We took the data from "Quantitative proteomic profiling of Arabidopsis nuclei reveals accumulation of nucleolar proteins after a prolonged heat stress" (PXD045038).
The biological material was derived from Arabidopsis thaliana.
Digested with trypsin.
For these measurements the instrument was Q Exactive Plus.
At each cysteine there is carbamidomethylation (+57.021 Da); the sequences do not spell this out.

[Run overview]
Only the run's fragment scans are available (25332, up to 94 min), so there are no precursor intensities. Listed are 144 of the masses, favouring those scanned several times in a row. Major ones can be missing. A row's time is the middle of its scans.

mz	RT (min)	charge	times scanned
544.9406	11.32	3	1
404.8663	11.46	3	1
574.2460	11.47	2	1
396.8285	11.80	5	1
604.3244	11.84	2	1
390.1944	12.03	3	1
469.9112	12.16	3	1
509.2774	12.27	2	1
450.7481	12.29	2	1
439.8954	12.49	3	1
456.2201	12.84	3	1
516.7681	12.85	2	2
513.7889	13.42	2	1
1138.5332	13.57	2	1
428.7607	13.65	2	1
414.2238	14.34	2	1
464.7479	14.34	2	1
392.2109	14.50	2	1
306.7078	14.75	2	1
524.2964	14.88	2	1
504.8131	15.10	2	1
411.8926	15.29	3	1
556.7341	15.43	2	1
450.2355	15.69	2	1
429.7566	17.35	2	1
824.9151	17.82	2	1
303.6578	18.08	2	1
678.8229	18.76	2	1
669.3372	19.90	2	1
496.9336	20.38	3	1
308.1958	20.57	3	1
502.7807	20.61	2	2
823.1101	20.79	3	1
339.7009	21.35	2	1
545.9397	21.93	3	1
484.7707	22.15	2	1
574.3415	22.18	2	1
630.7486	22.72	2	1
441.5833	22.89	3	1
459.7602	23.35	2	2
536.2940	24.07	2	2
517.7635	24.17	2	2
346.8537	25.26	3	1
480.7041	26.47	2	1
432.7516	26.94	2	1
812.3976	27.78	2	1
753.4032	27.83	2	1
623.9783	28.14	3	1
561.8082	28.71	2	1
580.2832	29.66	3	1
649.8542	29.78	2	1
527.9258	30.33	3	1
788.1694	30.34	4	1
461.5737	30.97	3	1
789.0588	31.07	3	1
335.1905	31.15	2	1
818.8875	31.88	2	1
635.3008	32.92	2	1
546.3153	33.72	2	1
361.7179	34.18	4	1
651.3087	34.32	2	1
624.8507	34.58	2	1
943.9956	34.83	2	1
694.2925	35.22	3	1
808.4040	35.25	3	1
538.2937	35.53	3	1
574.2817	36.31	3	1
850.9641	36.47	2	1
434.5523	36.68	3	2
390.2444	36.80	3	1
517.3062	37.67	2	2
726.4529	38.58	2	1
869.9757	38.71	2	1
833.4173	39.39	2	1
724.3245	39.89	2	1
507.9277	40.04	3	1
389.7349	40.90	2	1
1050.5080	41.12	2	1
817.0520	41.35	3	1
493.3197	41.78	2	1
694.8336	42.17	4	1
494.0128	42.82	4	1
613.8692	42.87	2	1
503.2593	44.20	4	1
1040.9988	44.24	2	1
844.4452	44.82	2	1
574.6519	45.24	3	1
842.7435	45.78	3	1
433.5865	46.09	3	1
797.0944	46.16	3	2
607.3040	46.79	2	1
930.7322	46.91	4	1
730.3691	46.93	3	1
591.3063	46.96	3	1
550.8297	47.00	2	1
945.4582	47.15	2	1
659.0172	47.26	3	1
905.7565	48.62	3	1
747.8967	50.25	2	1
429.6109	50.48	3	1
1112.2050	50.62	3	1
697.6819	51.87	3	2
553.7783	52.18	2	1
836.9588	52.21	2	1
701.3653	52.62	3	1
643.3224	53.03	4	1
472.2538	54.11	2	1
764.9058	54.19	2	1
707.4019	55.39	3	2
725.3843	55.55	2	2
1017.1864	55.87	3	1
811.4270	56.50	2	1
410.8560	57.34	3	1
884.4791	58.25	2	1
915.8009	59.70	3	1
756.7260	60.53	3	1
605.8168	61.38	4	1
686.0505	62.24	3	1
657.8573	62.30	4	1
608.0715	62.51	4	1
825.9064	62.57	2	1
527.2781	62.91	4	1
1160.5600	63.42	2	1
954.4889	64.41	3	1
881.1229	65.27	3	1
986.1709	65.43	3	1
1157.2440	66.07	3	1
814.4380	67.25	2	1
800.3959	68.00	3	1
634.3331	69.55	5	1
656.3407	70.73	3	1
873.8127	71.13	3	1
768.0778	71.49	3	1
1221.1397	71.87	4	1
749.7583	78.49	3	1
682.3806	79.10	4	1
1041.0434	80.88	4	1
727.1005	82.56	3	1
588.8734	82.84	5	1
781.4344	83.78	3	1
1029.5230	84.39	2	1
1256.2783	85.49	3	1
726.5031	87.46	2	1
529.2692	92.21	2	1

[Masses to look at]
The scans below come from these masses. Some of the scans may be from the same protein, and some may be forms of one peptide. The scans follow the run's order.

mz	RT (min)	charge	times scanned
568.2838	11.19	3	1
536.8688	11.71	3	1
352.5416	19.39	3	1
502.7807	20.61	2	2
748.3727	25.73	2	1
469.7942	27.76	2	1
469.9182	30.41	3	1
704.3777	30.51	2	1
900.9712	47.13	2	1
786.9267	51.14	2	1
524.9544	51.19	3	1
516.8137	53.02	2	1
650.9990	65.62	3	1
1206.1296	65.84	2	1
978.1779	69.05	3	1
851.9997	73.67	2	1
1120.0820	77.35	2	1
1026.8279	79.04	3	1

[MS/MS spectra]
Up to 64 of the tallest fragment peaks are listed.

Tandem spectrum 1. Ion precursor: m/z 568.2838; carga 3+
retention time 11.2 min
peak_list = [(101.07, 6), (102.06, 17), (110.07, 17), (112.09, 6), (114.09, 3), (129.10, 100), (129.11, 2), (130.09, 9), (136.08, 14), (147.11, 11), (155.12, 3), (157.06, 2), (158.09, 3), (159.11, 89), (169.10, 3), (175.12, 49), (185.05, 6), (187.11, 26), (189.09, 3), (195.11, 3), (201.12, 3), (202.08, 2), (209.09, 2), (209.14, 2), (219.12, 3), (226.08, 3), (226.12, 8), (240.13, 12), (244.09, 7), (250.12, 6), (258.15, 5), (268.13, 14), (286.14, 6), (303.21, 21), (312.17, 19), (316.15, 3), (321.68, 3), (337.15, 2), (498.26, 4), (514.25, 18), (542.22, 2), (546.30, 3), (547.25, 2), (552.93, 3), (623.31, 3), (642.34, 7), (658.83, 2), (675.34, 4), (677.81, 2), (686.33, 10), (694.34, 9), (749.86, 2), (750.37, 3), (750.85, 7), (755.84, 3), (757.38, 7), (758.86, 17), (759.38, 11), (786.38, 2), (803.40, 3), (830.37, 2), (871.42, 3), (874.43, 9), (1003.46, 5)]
Identified fragments:
101.07: immonium Q
102.06: immonium E
112.09: immonium R-NH3
129.11: immonium R
158.09: y1-NH3
159.11: a2
169.10: b2-H2O
175.12: y1
187.11: b2
244.09: internal QD
303.21: y2
316.15: b3
546.30: y4
623.31: y10++
658.83: y11++
675.34: y5
694.34: y12++
749.86: y13-H2O++
750.37: y13-NH3++
758.86: y13++
786.38: y6-NH3
803.40: y6
874.43: y7
1003.46: y8
Match: SVEAANKEAQEQDKR 0.99

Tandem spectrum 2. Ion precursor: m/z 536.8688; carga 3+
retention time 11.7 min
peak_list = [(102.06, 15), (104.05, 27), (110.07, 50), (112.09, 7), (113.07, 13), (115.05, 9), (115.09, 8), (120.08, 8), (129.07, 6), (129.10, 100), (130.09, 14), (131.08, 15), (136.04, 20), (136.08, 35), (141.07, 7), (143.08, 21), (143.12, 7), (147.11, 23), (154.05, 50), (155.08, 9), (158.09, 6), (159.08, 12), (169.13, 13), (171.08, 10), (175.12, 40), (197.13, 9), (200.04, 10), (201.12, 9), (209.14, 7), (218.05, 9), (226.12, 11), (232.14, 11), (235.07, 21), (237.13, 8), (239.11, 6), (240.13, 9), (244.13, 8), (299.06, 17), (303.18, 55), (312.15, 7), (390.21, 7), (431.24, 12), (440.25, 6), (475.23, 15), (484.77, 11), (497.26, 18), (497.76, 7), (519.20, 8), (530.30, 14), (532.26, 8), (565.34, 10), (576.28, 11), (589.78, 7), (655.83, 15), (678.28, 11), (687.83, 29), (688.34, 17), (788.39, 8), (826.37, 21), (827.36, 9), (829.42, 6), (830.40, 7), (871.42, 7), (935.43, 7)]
Identified fragments: no ion series assigned
Match: unidentified

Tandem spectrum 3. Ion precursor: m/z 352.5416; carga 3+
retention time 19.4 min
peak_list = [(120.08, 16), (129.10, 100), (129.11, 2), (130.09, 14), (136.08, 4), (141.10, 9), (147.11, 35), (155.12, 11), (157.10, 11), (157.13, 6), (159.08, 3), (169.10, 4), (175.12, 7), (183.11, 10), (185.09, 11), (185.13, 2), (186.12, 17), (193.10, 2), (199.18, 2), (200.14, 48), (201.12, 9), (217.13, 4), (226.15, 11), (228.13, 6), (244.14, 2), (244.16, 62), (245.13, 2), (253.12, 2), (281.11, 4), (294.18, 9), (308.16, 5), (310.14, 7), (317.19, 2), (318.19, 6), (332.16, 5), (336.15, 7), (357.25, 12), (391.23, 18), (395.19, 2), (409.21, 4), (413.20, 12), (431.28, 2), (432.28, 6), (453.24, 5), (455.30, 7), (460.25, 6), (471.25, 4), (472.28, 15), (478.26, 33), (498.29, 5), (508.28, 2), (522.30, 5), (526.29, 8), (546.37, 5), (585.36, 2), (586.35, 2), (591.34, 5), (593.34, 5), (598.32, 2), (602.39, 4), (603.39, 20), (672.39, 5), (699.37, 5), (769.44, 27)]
Identified fragments:
129.10: y1-H2O
130.09: y1-NH3
147.11: y1
159.08: b2
226.15: y2-H2O
244.16: y2
357.25: y3
413.20: internal PSLD
453.24: b5-H2O
471.25: b5
472.28: y4
526.29: internal PSLDL
585.36: y5
672.39: y6
699.37: b7
769.44: y7
Match: TGKPSLDLPK 0.99

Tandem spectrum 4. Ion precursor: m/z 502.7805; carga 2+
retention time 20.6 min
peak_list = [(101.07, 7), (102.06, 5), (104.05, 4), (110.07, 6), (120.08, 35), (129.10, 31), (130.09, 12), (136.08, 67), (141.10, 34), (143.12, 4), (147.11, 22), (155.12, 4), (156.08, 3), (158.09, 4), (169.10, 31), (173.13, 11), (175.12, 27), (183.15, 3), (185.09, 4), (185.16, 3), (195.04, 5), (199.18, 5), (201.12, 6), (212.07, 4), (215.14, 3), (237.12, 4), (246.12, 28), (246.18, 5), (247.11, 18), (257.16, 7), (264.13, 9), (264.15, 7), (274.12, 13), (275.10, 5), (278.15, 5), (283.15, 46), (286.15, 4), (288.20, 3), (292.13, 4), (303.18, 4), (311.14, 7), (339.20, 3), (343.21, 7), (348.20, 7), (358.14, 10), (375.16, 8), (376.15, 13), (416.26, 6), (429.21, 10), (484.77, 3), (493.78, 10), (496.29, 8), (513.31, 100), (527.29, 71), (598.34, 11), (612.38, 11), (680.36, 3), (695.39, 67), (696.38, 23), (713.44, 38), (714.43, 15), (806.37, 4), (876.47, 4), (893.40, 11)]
Identified fragments:
101.07: a1
136.08: immonium Y
158.09: y1-NH3
175.12: y1
257.16: y4++
264.13: a2
274.12: b2-H2O
286.15: y2-NH3
292.13: b2
303.18: y2
339.20: internal PLQ
375.16: b3-H2O
376.15: b3-NH3
416.26: y3
493.78: p-H2O++
496.29: y4-NH3
513.31: y4
612.38: y5
713.44: y6
Match: QYTVPLQR 0.99

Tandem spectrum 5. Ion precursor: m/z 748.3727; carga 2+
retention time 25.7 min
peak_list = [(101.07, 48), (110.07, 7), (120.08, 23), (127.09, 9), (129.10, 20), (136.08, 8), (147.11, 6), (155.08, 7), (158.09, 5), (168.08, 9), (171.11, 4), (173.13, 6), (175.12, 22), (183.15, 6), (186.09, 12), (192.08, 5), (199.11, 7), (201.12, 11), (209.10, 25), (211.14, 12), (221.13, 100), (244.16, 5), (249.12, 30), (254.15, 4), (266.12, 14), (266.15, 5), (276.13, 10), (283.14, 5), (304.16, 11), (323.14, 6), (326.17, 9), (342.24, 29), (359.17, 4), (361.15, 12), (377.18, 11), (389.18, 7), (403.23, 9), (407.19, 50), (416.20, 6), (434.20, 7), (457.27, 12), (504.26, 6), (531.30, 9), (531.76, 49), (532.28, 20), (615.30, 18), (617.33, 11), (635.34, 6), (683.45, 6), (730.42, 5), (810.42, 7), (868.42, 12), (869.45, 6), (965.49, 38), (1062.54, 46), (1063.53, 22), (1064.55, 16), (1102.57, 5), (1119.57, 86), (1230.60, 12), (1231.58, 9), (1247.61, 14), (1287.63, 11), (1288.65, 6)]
Identified fragments:
110.07: immonium H
158.09: y1-NH3
175.12: y1
209.10: b2
323.14: b3
1102.57: y9
1287.63: y11
Match: AHNADVNVISWNR 0.90

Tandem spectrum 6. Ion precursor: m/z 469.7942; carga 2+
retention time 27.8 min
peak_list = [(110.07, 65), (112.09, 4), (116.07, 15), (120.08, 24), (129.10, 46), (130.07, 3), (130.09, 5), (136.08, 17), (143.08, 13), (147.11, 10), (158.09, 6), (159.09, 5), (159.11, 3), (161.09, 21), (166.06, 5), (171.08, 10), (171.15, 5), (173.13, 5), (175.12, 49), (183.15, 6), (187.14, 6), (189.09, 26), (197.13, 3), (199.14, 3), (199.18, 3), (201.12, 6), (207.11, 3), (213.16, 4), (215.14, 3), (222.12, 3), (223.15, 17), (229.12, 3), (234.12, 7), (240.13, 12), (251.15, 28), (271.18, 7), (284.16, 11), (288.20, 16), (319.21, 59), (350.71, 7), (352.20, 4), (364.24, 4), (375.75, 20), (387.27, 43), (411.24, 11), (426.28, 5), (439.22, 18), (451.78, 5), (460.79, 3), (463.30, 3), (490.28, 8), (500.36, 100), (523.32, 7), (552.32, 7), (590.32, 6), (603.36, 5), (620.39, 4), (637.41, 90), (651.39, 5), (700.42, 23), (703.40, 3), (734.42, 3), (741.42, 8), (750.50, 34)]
Identified fragments:
110.07: immonium H
112.09: immonium R-NH3
158.09: y1-NH3
175.12: y1
387.27: y3
411.24: a4
439.22: b4
460.79: p-H2O++
500.36: y4
552.32: b5
Match: HSLTLLVR 0.55 or HLSTLLVR 0.05 or another sequence or form 0.40
Two adjacent residues could be the other way round.

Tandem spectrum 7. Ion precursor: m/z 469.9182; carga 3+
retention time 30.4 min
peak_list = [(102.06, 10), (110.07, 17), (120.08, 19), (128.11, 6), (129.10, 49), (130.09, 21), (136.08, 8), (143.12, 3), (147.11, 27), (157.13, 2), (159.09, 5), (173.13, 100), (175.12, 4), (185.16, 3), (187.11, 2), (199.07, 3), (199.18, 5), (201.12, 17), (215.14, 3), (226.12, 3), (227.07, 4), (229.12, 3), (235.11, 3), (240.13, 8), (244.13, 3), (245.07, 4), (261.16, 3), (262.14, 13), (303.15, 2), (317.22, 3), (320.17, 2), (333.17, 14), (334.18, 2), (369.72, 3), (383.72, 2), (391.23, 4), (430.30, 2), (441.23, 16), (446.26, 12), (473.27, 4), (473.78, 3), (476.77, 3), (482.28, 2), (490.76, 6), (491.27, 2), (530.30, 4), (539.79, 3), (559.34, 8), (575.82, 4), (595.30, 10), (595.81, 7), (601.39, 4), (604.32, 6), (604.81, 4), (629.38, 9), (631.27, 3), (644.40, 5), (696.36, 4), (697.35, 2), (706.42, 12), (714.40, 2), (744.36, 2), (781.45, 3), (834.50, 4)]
Identified fragments:
102.06: immonium E
120.08: immonium F
129.10: y1-H2O
130.09: y1-NH3
147.11: y1
173.13: a2
201.12: b2
227.07: internal ED-H2O
244.13: y2-H2O
245.07: internal ED
261.16: internal FL
262.14: y2
333.17: y3
446.26: y4
473.27: y8-H2O++
482.28: y8++
539.79: y9++
559.34: y5
595.30: y10-H2O++
834.50: y7
Match: SIEDEKFLLADK 0.99

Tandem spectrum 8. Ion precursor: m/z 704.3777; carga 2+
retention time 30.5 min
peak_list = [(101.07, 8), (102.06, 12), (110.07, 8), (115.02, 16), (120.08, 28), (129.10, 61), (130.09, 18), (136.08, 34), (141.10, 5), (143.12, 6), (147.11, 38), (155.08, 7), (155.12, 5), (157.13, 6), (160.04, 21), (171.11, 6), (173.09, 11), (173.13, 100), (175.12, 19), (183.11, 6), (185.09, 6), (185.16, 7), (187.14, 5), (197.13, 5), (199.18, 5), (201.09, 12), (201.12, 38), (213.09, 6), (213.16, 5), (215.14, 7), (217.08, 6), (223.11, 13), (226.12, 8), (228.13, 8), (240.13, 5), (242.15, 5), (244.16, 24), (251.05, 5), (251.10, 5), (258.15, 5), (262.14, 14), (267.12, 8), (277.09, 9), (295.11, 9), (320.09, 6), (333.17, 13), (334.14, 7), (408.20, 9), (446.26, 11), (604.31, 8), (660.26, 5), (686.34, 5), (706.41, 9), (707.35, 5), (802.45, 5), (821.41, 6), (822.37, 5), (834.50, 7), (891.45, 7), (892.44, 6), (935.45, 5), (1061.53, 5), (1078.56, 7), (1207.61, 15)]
Same neutral mass as scan 7, at another charge and at about the same time. Recurring here: that scan's b2, y1, y2, y3, y4 and y7.
Identified fragments:
102.06: immonium E
120.08: immonium F
129.10: y1-H2O
130.09: y1-NH3
147.11: y1
173.13: a2
183.11: b2-H2O
201.12: b2
262.14: y2
333.17: y3
446.26: y4
604.31: y10++
706.41: y6
834.50: y7
1061.53: y9-NH3
1078.56: y9
1207.61: y10
Match: SIEDEKFLLADK 0.99

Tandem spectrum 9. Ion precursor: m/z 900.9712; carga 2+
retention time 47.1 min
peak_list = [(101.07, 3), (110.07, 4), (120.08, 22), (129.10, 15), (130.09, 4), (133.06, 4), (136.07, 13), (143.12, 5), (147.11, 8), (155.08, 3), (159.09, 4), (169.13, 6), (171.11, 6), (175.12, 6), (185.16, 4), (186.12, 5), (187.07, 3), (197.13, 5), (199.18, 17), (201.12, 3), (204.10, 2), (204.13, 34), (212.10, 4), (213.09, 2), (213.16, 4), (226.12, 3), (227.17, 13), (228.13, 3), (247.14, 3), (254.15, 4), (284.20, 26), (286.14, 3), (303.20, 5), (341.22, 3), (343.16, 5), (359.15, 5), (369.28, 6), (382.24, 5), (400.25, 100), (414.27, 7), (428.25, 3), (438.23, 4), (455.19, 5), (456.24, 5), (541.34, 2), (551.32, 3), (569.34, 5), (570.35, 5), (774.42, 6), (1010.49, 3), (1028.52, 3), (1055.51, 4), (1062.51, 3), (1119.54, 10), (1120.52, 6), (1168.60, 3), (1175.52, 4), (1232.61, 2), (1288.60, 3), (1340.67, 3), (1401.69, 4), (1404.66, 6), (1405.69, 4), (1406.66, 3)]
Identified fragments:
101.07: immonium Q
129.10: y1-H2O
130.09: y1-NH3
143.12: internal LG-CO
147.11: y1
169.13: internal PV-CO
171.11: internal LG
186.12: y2-H2O
197.13: internal PV
199.18: a2
204.13: y2
227.17: b2
228.13: internal GLG
254.15: internal PVG
284.20: b3
286.14: internal LGD
303.20: y3
341.22: internal LGLG
343.16: internal GLGD
382.24: y4-H2O
400.25: y4
541.34: a6
551.32: b6-H2O
569.34: b6
570.35: y6
774.42: y8
1010.49: b10-NH3
1062.51: y10
1119.54: y11
1232.61: y12
1288.60: b13
1401.69: b14
1404.66: y14
Match: ILGLGDLGCQGM[Oxidation]GIPVGK 0.99

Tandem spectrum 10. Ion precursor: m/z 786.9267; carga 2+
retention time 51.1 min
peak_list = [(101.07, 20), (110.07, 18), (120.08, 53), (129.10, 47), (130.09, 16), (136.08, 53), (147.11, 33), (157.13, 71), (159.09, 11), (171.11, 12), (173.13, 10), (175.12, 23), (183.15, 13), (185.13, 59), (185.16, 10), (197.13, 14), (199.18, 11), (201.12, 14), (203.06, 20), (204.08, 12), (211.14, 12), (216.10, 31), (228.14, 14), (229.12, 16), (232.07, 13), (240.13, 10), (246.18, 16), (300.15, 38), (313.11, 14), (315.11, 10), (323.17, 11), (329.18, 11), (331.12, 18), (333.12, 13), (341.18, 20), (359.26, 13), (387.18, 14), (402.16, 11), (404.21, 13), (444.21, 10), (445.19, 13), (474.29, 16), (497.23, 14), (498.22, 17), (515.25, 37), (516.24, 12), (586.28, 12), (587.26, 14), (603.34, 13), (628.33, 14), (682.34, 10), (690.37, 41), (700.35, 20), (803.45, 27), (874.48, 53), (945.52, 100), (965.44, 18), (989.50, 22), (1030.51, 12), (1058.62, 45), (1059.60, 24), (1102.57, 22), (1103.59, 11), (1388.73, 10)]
Identified fragments:
101.07: immonium Q
129.10: y1-H2O
130.09: y1-NH3
147.11: y1
157.13: a2
173.13: internal LS-CO
185.13: b2
201.12: internal LS
203.06: internal DS
216.10: internal SQ
229.12: internal LD
246.18: y2
300.15: b3
313.11: internal DSQ-H2O
329.18: internal SQI
331.12: internal DSQ
359.26: y3
387.18: b4
444.21: internal LDSQ
445.19: internal LSED
474.29: y4
497.23: b5-H2O
498.22: b5-NH3
515.25: b5
603.34: y5
628.33: b6
682.34: b7-NH3
690.37: y6
803.45: y7
874.48: y8
945.52: y9
1058.62: y10
1388.73: y13
Match: ALDSQIAALSEDIVK 0.99

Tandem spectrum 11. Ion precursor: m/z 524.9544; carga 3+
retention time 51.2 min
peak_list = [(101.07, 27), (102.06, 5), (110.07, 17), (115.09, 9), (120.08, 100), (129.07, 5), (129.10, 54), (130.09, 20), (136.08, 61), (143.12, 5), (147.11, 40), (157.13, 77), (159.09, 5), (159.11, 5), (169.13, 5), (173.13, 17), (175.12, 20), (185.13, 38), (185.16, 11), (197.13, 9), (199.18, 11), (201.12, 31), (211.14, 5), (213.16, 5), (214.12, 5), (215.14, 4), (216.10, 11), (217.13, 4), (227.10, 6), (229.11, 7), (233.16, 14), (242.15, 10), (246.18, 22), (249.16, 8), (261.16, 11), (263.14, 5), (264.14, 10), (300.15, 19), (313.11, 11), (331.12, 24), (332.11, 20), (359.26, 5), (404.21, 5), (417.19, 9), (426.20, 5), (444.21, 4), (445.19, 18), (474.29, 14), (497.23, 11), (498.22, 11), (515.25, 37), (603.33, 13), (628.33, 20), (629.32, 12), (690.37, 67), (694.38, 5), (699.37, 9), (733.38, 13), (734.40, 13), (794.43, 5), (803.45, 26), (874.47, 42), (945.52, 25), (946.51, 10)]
Same neutral mass as scan 10, at another charge and at about the same time. The peaks in common include scan 10's y1, y2, y3, y4, y5, y6, y7 and y9.
Identified fragments:
101.07: immonium Q
102.06: immonium E
129.10: y1-H2O
130.09: y1-NH3
147.11: y1
157.13: a2
185.13: b2
246.18: y2
300.15: b3
313.11: internal DSQ-H2O
331.12: internal DSQ
332.11: internal SED
359.26: y3
444.21: internal LDSQ
445.19: internal LSED
474.29: y4
497.23: b5-H2O
498.22: b5-NH3
515.25: b5
603.33: y5
628.33: b6
690.37: y6
699.37: b7
803.45: y7
945.52: y9
Match: ALDSQIAALSEDIVK 0.99

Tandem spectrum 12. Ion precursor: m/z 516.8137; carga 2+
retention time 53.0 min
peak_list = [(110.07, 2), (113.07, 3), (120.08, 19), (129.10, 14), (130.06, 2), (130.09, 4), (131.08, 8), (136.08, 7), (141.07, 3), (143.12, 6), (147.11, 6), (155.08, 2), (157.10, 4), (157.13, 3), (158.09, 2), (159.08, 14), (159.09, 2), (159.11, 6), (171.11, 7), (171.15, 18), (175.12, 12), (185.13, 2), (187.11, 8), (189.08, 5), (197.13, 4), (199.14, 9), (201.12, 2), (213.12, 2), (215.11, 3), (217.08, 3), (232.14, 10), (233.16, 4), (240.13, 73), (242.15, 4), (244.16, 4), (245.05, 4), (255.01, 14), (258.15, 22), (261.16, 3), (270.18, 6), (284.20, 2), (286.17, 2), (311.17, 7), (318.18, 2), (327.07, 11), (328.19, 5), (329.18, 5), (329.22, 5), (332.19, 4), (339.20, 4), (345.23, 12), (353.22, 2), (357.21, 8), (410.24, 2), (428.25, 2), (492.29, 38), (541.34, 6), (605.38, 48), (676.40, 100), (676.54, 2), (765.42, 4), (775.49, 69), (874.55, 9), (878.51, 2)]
Identified fragments:
120.08: immonium F
131.08: a2
141.07: b2-H2O
143.12: internal VA-CO
157.13: internal AL-CO
158.09: y1-NH3
159.08: b2
159.11: internal SV-CO
171.11: internal VA
171.15: internal VV-CO
175.12: y1
185.13: internal AL
187.11: internal SV
199.14: internal VV
215.11: y2-NH3
232.14: y2
233.16: internal LF-CO
240.13: b3-H2O
258.15: b3
261.16: internal LF
270.18: internal VVA
284.20: internal VAL
286.17: internal SVV
318.18: internal FLG
328.19: y3-NH3
329.22: a4
332.19: internal ALF
339.20: b4-H2O
345.23: y3
357.21: b4
410.24: b5-H2O
428.25: b5
492.29: y4
541.34: b6
605.38: y5
676.40: y6
775.49: y7
874.55: y8
Match: ASVVALFLGR 0.99

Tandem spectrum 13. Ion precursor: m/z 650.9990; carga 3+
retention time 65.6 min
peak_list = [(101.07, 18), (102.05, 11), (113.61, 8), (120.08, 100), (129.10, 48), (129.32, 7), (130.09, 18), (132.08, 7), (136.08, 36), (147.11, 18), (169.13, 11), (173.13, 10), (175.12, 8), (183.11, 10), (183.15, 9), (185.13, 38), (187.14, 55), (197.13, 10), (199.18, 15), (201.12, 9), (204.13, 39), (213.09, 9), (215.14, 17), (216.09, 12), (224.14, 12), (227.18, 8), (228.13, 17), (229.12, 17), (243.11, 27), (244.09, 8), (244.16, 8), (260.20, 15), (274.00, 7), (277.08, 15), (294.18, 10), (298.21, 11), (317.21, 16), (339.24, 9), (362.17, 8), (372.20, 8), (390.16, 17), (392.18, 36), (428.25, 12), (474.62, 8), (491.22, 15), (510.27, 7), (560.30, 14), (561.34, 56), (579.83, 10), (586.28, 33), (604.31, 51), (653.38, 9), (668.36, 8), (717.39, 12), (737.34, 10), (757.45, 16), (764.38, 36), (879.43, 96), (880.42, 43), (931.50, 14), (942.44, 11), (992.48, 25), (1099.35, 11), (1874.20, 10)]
Identified fragments:
101.07: immonium Q
102.05: immonium E
120.08: immonium F
129.10: y1-H2O
130.09: y1-NH3
147.11: y1
187.14: a2
197.13: b2-H2O
199.18: internal LL-CO
201.12: internal LD-CO
204.13: y2
215.14: b2
227.18: internal LL
228.13: internal LN
229.12: internal LD
243.11: internal NQ
244.09: internal DQ
277.08: internal M[Oxidation]E
317.21: y3
362.17: b3
428.25: y4-NH3
491.22: b4
560.30: y5
586.28: b5-H2O
604.31: b5
717.39: b6
764.38: y7
879.43: y8
Match: TLM[Oxidation]ELLNQLDGFDQLGK 0.99

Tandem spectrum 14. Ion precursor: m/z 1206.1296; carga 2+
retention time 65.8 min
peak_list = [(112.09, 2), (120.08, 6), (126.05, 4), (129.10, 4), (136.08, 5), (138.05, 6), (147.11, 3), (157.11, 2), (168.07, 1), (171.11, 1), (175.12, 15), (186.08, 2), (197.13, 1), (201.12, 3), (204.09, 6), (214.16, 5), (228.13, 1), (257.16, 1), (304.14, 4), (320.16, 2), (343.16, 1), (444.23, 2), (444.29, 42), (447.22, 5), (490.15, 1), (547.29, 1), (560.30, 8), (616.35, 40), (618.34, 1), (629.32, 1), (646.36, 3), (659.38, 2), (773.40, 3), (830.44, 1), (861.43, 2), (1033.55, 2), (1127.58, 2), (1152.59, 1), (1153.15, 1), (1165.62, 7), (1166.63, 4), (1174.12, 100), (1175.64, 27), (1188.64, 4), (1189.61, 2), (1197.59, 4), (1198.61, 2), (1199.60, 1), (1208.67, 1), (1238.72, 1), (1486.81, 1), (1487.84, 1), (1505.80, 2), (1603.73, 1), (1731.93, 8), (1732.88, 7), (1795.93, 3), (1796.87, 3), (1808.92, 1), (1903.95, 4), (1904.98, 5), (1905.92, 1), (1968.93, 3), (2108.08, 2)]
Identified fragments:
112.09: immonium R-NH3
120.08: immonium F
157.11: y1-H2O
175.12: y1
257.16: y2-NH3
304.14: b2
343.16: internal GDGI
444.29: y4
616.35: y6
830.44: y8
861.43: b7-CH4SO
1197.59: p-NH3++
1238.72: y12
1486.81: y14
1795.93: b15
1903.95: b17-CH4SO
2108.08: y19
Match: RM[Oxidation]PTFFETFPVVLVDGDGIVR 0.90

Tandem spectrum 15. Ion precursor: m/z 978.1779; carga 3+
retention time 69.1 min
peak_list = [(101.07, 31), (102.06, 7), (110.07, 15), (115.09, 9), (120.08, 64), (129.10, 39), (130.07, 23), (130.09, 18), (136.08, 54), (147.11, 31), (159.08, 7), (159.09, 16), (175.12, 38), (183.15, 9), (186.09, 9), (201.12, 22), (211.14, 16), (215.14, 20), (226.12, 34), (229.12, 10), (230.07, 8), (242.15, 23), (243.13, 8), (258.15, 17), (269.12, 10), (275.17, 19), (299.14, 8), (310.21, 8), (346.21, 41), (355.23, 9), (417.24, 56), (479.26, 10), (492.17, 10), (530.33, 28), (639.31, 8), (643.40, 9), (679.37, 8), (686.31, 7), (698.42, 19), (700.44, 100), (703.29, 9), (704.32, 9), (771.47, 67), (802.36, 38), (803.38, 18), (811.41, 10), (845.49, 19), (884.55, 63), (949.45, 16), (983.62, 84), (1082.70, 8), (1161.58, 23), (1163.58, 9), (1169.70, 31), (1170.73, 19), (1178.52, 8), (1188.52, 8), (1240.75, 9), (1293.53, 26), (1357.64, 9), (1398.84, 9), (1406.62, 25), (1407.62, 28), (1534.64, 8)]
Identified fragments:
101.07: immonium Q
110.07: immonium H
120.08: immonium F
129.10: y1-H2O
130.09: y1-NH3
136.08: immonium Y
147.11: y1
159.08: internal GT
186.09: internal QG
201.12: internal DI-CO
229.12: internal DI
230.07: internal ND
242.15: internal IQ
258.15: y2-NH3
275.17: y2
346.21: y3
355.23: internal LAGL
417.24: y4
492.17: internal FNDD
530.33: y5
643.40: y6
700.44: y7
703.29: b6
771.47: y8
802.36: b7
884.55: y9
949.45: b8
983.62: y10
1082.70: y11
1169.70: y12
1178.52: b10
1240.75: y13
1293.53: b11
1398.84: y15
1406.62: b12
1407.62: b12 13C
1534.64: b13
Match: YSDSHLVFNDDIQGTASVVLAGLIAAQK 0.99

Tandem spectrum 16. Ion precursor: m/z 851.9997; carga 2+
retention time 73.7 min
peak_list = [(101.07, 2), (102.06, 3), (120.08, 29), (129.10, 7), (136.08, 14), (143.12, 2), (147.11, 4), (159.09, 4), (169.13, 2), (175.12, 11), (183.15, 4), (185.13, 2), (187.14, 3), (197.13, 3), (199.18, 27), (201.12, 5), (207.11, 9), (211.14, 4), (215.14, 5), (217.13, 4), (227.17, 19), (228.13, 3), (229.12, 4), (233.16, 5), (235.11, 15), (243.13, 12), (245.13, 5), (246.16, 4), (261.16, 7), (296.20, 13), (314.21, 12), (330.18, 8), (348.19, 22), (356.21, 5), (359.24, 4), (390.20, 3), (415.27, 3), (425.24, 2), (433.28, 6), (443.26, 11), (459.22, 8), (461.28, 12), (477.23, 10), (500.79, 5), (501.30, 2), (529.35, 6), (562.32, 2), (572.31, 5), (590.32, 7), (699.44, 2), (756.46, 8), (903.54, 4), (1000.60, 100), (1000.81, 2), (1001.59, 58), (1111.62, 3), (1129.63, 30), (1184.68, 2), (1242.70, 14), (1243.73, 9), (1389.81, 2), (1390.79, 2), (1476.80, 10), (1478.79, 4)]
Identified fragments:
102.06: immonium E
120.08: immonium F
175.12: y1
185.13: internal IA
199.18: a2
201.12: internal IS
207.11: internal SF-CO
215.14: internal LE-CO
217.13: internal PF-CO
227.17: b2
228.13: internal GGI
233.16: internal FL-CO
235.11: internal SF
243.13: internal LE
245.13: internal PF
246.16: y2
261.16: internal FL
296.20: b3-H2O
314.21: b3
330.18: internal ISF-H2O
348.19: internal ISF
359.24: y3
390.20: internal FLE
433.28: a4
443.26: b4-H2O
461.28: b4
477.23: internal SFLE
500.79: y10++
529.35: y5
756.46: y8
903.54: y9
1000.60: y10
1111.62: y11-H2O
1129.63: y11
1242.70: y12
1389.81: y13
1476.80: y14
Match: LISFLEPFGGIGIIAR 0.99

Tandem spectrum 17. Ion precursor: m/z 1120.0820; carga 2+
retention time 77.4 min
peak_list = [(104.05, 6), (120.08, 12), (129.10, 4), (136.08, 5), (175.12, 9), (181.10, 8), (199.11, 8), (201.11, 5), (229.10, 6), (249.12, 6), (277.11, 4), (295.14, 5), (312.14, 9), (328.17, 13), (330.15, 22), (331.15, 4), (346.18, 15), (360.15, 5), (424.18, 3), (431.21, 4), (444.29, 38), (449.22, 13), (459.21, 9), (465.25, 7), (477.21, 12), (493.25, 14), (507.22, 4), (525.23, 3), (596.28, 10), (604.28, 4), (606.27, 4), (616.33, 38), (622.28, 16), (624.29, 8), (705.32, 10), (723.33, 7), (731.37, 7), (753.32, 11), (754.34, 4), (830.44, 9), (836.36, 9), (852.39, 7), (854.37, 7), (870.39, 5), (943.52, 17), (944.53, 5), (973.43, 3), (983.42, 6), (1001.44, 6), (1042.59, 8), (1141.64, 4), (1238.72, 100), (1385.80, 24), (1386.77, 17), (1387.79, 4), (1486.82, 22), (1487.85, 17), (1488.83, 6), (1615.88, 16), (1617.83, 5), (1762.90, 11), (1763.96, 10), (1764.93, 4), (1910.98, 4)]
Compared with scan 14, the neutral mass is about 172.10 Da lighter. Shared peaks include that scan's y1, y4, y6, y8, y12 and y14.
Identified fragments:
104.05: immonium M
120.08: immonium F
175.12: y1
181.10: internal PT-H2O
199.11: internal PT
201.11: a2
229.10: b2
249.12: internal TF
295.14: internal FF
312.14: b3-H2O
328.17: internal PTF-H2O
330.15: b3
346.18: internal PTF
424.18: internal FFE
444.29: y4
459.21: b4-H2O
477.21: b4
525.23: internal TFFE
596.28: a5
606.27: b5-H2O
616.33: y6
622.28: internal PTFFE
624.29: b5
723.33: internal PTFFET
731.37: y7
753.32: b6
830.44: y8
836.36: b7-H2O
854.37: b7
943.52: y9
983.42: b8-H2O
1001.44: b8
1042.59: y10
1141.64: y11
1238.72: y12
1385.80: y13
1486.82: y14
1615.88: y15
Match: MPTFFETFPVVLVDGDGIVR 0.99

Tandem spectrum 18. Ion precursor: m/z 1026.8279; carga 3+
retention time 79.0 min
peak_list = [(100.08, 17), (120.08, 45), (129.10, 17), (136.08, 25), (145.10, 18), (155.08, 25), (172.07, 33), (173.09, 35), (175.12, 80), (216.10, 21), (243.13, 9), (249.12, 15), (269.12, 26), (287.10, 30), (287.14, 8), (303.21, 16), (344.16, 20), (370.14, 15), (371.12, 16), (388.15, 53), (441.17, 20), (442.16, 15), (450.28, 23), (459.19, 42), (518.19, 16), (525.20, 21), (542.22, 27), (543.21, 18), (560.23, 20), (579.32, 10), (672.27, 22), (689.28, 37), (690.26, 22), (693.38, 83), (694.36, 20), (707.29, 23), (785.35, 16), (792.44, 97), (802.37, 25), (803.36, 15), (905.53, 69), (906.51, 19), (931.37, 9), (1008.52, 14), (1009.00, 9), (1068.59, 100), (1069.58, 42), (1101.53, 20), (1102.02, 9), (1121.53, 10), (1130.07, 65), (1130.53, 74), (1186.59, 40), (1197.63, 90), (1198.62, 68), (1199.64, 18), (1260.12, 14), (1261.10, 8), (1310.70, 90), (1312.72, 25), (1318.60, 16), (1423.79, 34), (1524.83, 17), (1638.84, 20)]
Identified fragments:
120.08: immonium F
136.08: immonium Y
145.10: a2
155.08: b2-H2O
172.07: internal NG
173.09: b2
175.12: y1
216.10: internal TN
243.13: internal LE
249.12: internal TF
269.12: b3-H2O
287.10: internal NGD
287.14: b3
303.21: y2
344.16: b4
388.15: internal TNGD
441.17: b5-H2O
442.16: b5-NH3
450.28: y3
459.19: b5
542.22: b6-H2O
543.21: b6-NH3
560.23: b6
579.32: y4
689.28: b7-H2O
690.26: b7-NH3
693.38: y5
707.29: b7
792.44: y6
802.37: b8-H2O
803.36: b8-NH3
905.53: y7
1008.52: y16++
1068.59: y8
1101.53: y18++
1121.53: y19-NH3++
1130.07: y19++
1186.59: y20++
1197.63: y9
1260.12: y21++
1310.70: y10
1423.79: y11
1524.83: y12
Match: ATNGDTFLGGEDFDNTLLEYLVNEFKR 0.99

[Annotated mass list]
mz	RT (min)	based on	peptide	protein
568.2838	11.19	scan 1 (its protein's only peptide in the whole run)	SVEAANKEAQEQDKR	Transmembrane protein (A0A5S9XJV4) (rests on one peptide)
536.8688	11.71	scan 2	unknown	-
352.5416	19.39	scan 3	TGKPSLDLPK	psbB
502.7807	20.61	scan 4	QYTVPLQR	NADP-ME2 (or a close relative)
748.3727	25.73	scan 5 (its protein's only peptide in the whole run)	AHNADVNVISWNR	HTD1 (rests on one peptide)
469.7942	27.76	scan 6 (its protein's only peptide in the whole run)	HSLTLLVR (uncertain)	Cysteine/Histidine-rich C1 domain family protein (F4JIJ2), if the peptide is right (rests on one peptide)
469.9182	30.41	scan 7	SIEDEKFLLADK	GrpE protein homolog (Q9XQC7)
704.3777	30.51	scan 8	SIEDEKFLLADK	GrpE protein homolog (Q9XQC7)
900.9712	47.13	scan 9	ILGLGDLGCQGM[Oxidation]GIPVGK	NADP-ME2 (or a close relative)
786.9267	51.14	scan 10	ALDSQIAALSEDIVK	PDE334
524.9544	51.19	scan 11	ALDSQIAALSEDIVK	PDE334
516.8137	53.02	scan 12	ASVVALFLGR	At4g20830
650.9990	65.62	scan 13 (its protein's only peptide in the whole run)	TLM[Oxidation]ELLNQLDGFDQLGK	RPT4B (rests on one peptide)
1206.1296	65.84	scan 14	RM[Oxidation]PTFFETFPVVLVDGDGIVR	psbB
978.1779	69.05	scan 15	YSDSHLVFNDDIQGTASVVLAGLIAAQK	NADP-ME2
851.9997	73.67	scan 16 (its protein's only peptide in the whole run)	LISFLEPFGGIGIIAR	MTERF8 (rests on one peptide)
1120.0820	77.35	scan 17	MPTFFETFPVVLVDGDGIVR	psbB
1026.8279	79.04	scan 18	ATNGDTFLGGEDFDNTLLEYLVNEFKR	HSP70-9

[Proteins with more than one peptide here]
- Scans 3, 14 and 17: 3 peptides of Photosystem II CP47 reaction center protein (psbB, P56777). These scans cover residues 128-137 and 358-378 of its 508 residues.
- Scans 4, 9 and 15: 3 peptides of NADP-dependent malic enzyme 2 (NADP-ME2, Q9LYG3). These scans cover residues 98-105, 190-207 and 293-320 of its 588 residues. 2 of the peptides could also come from a close relative.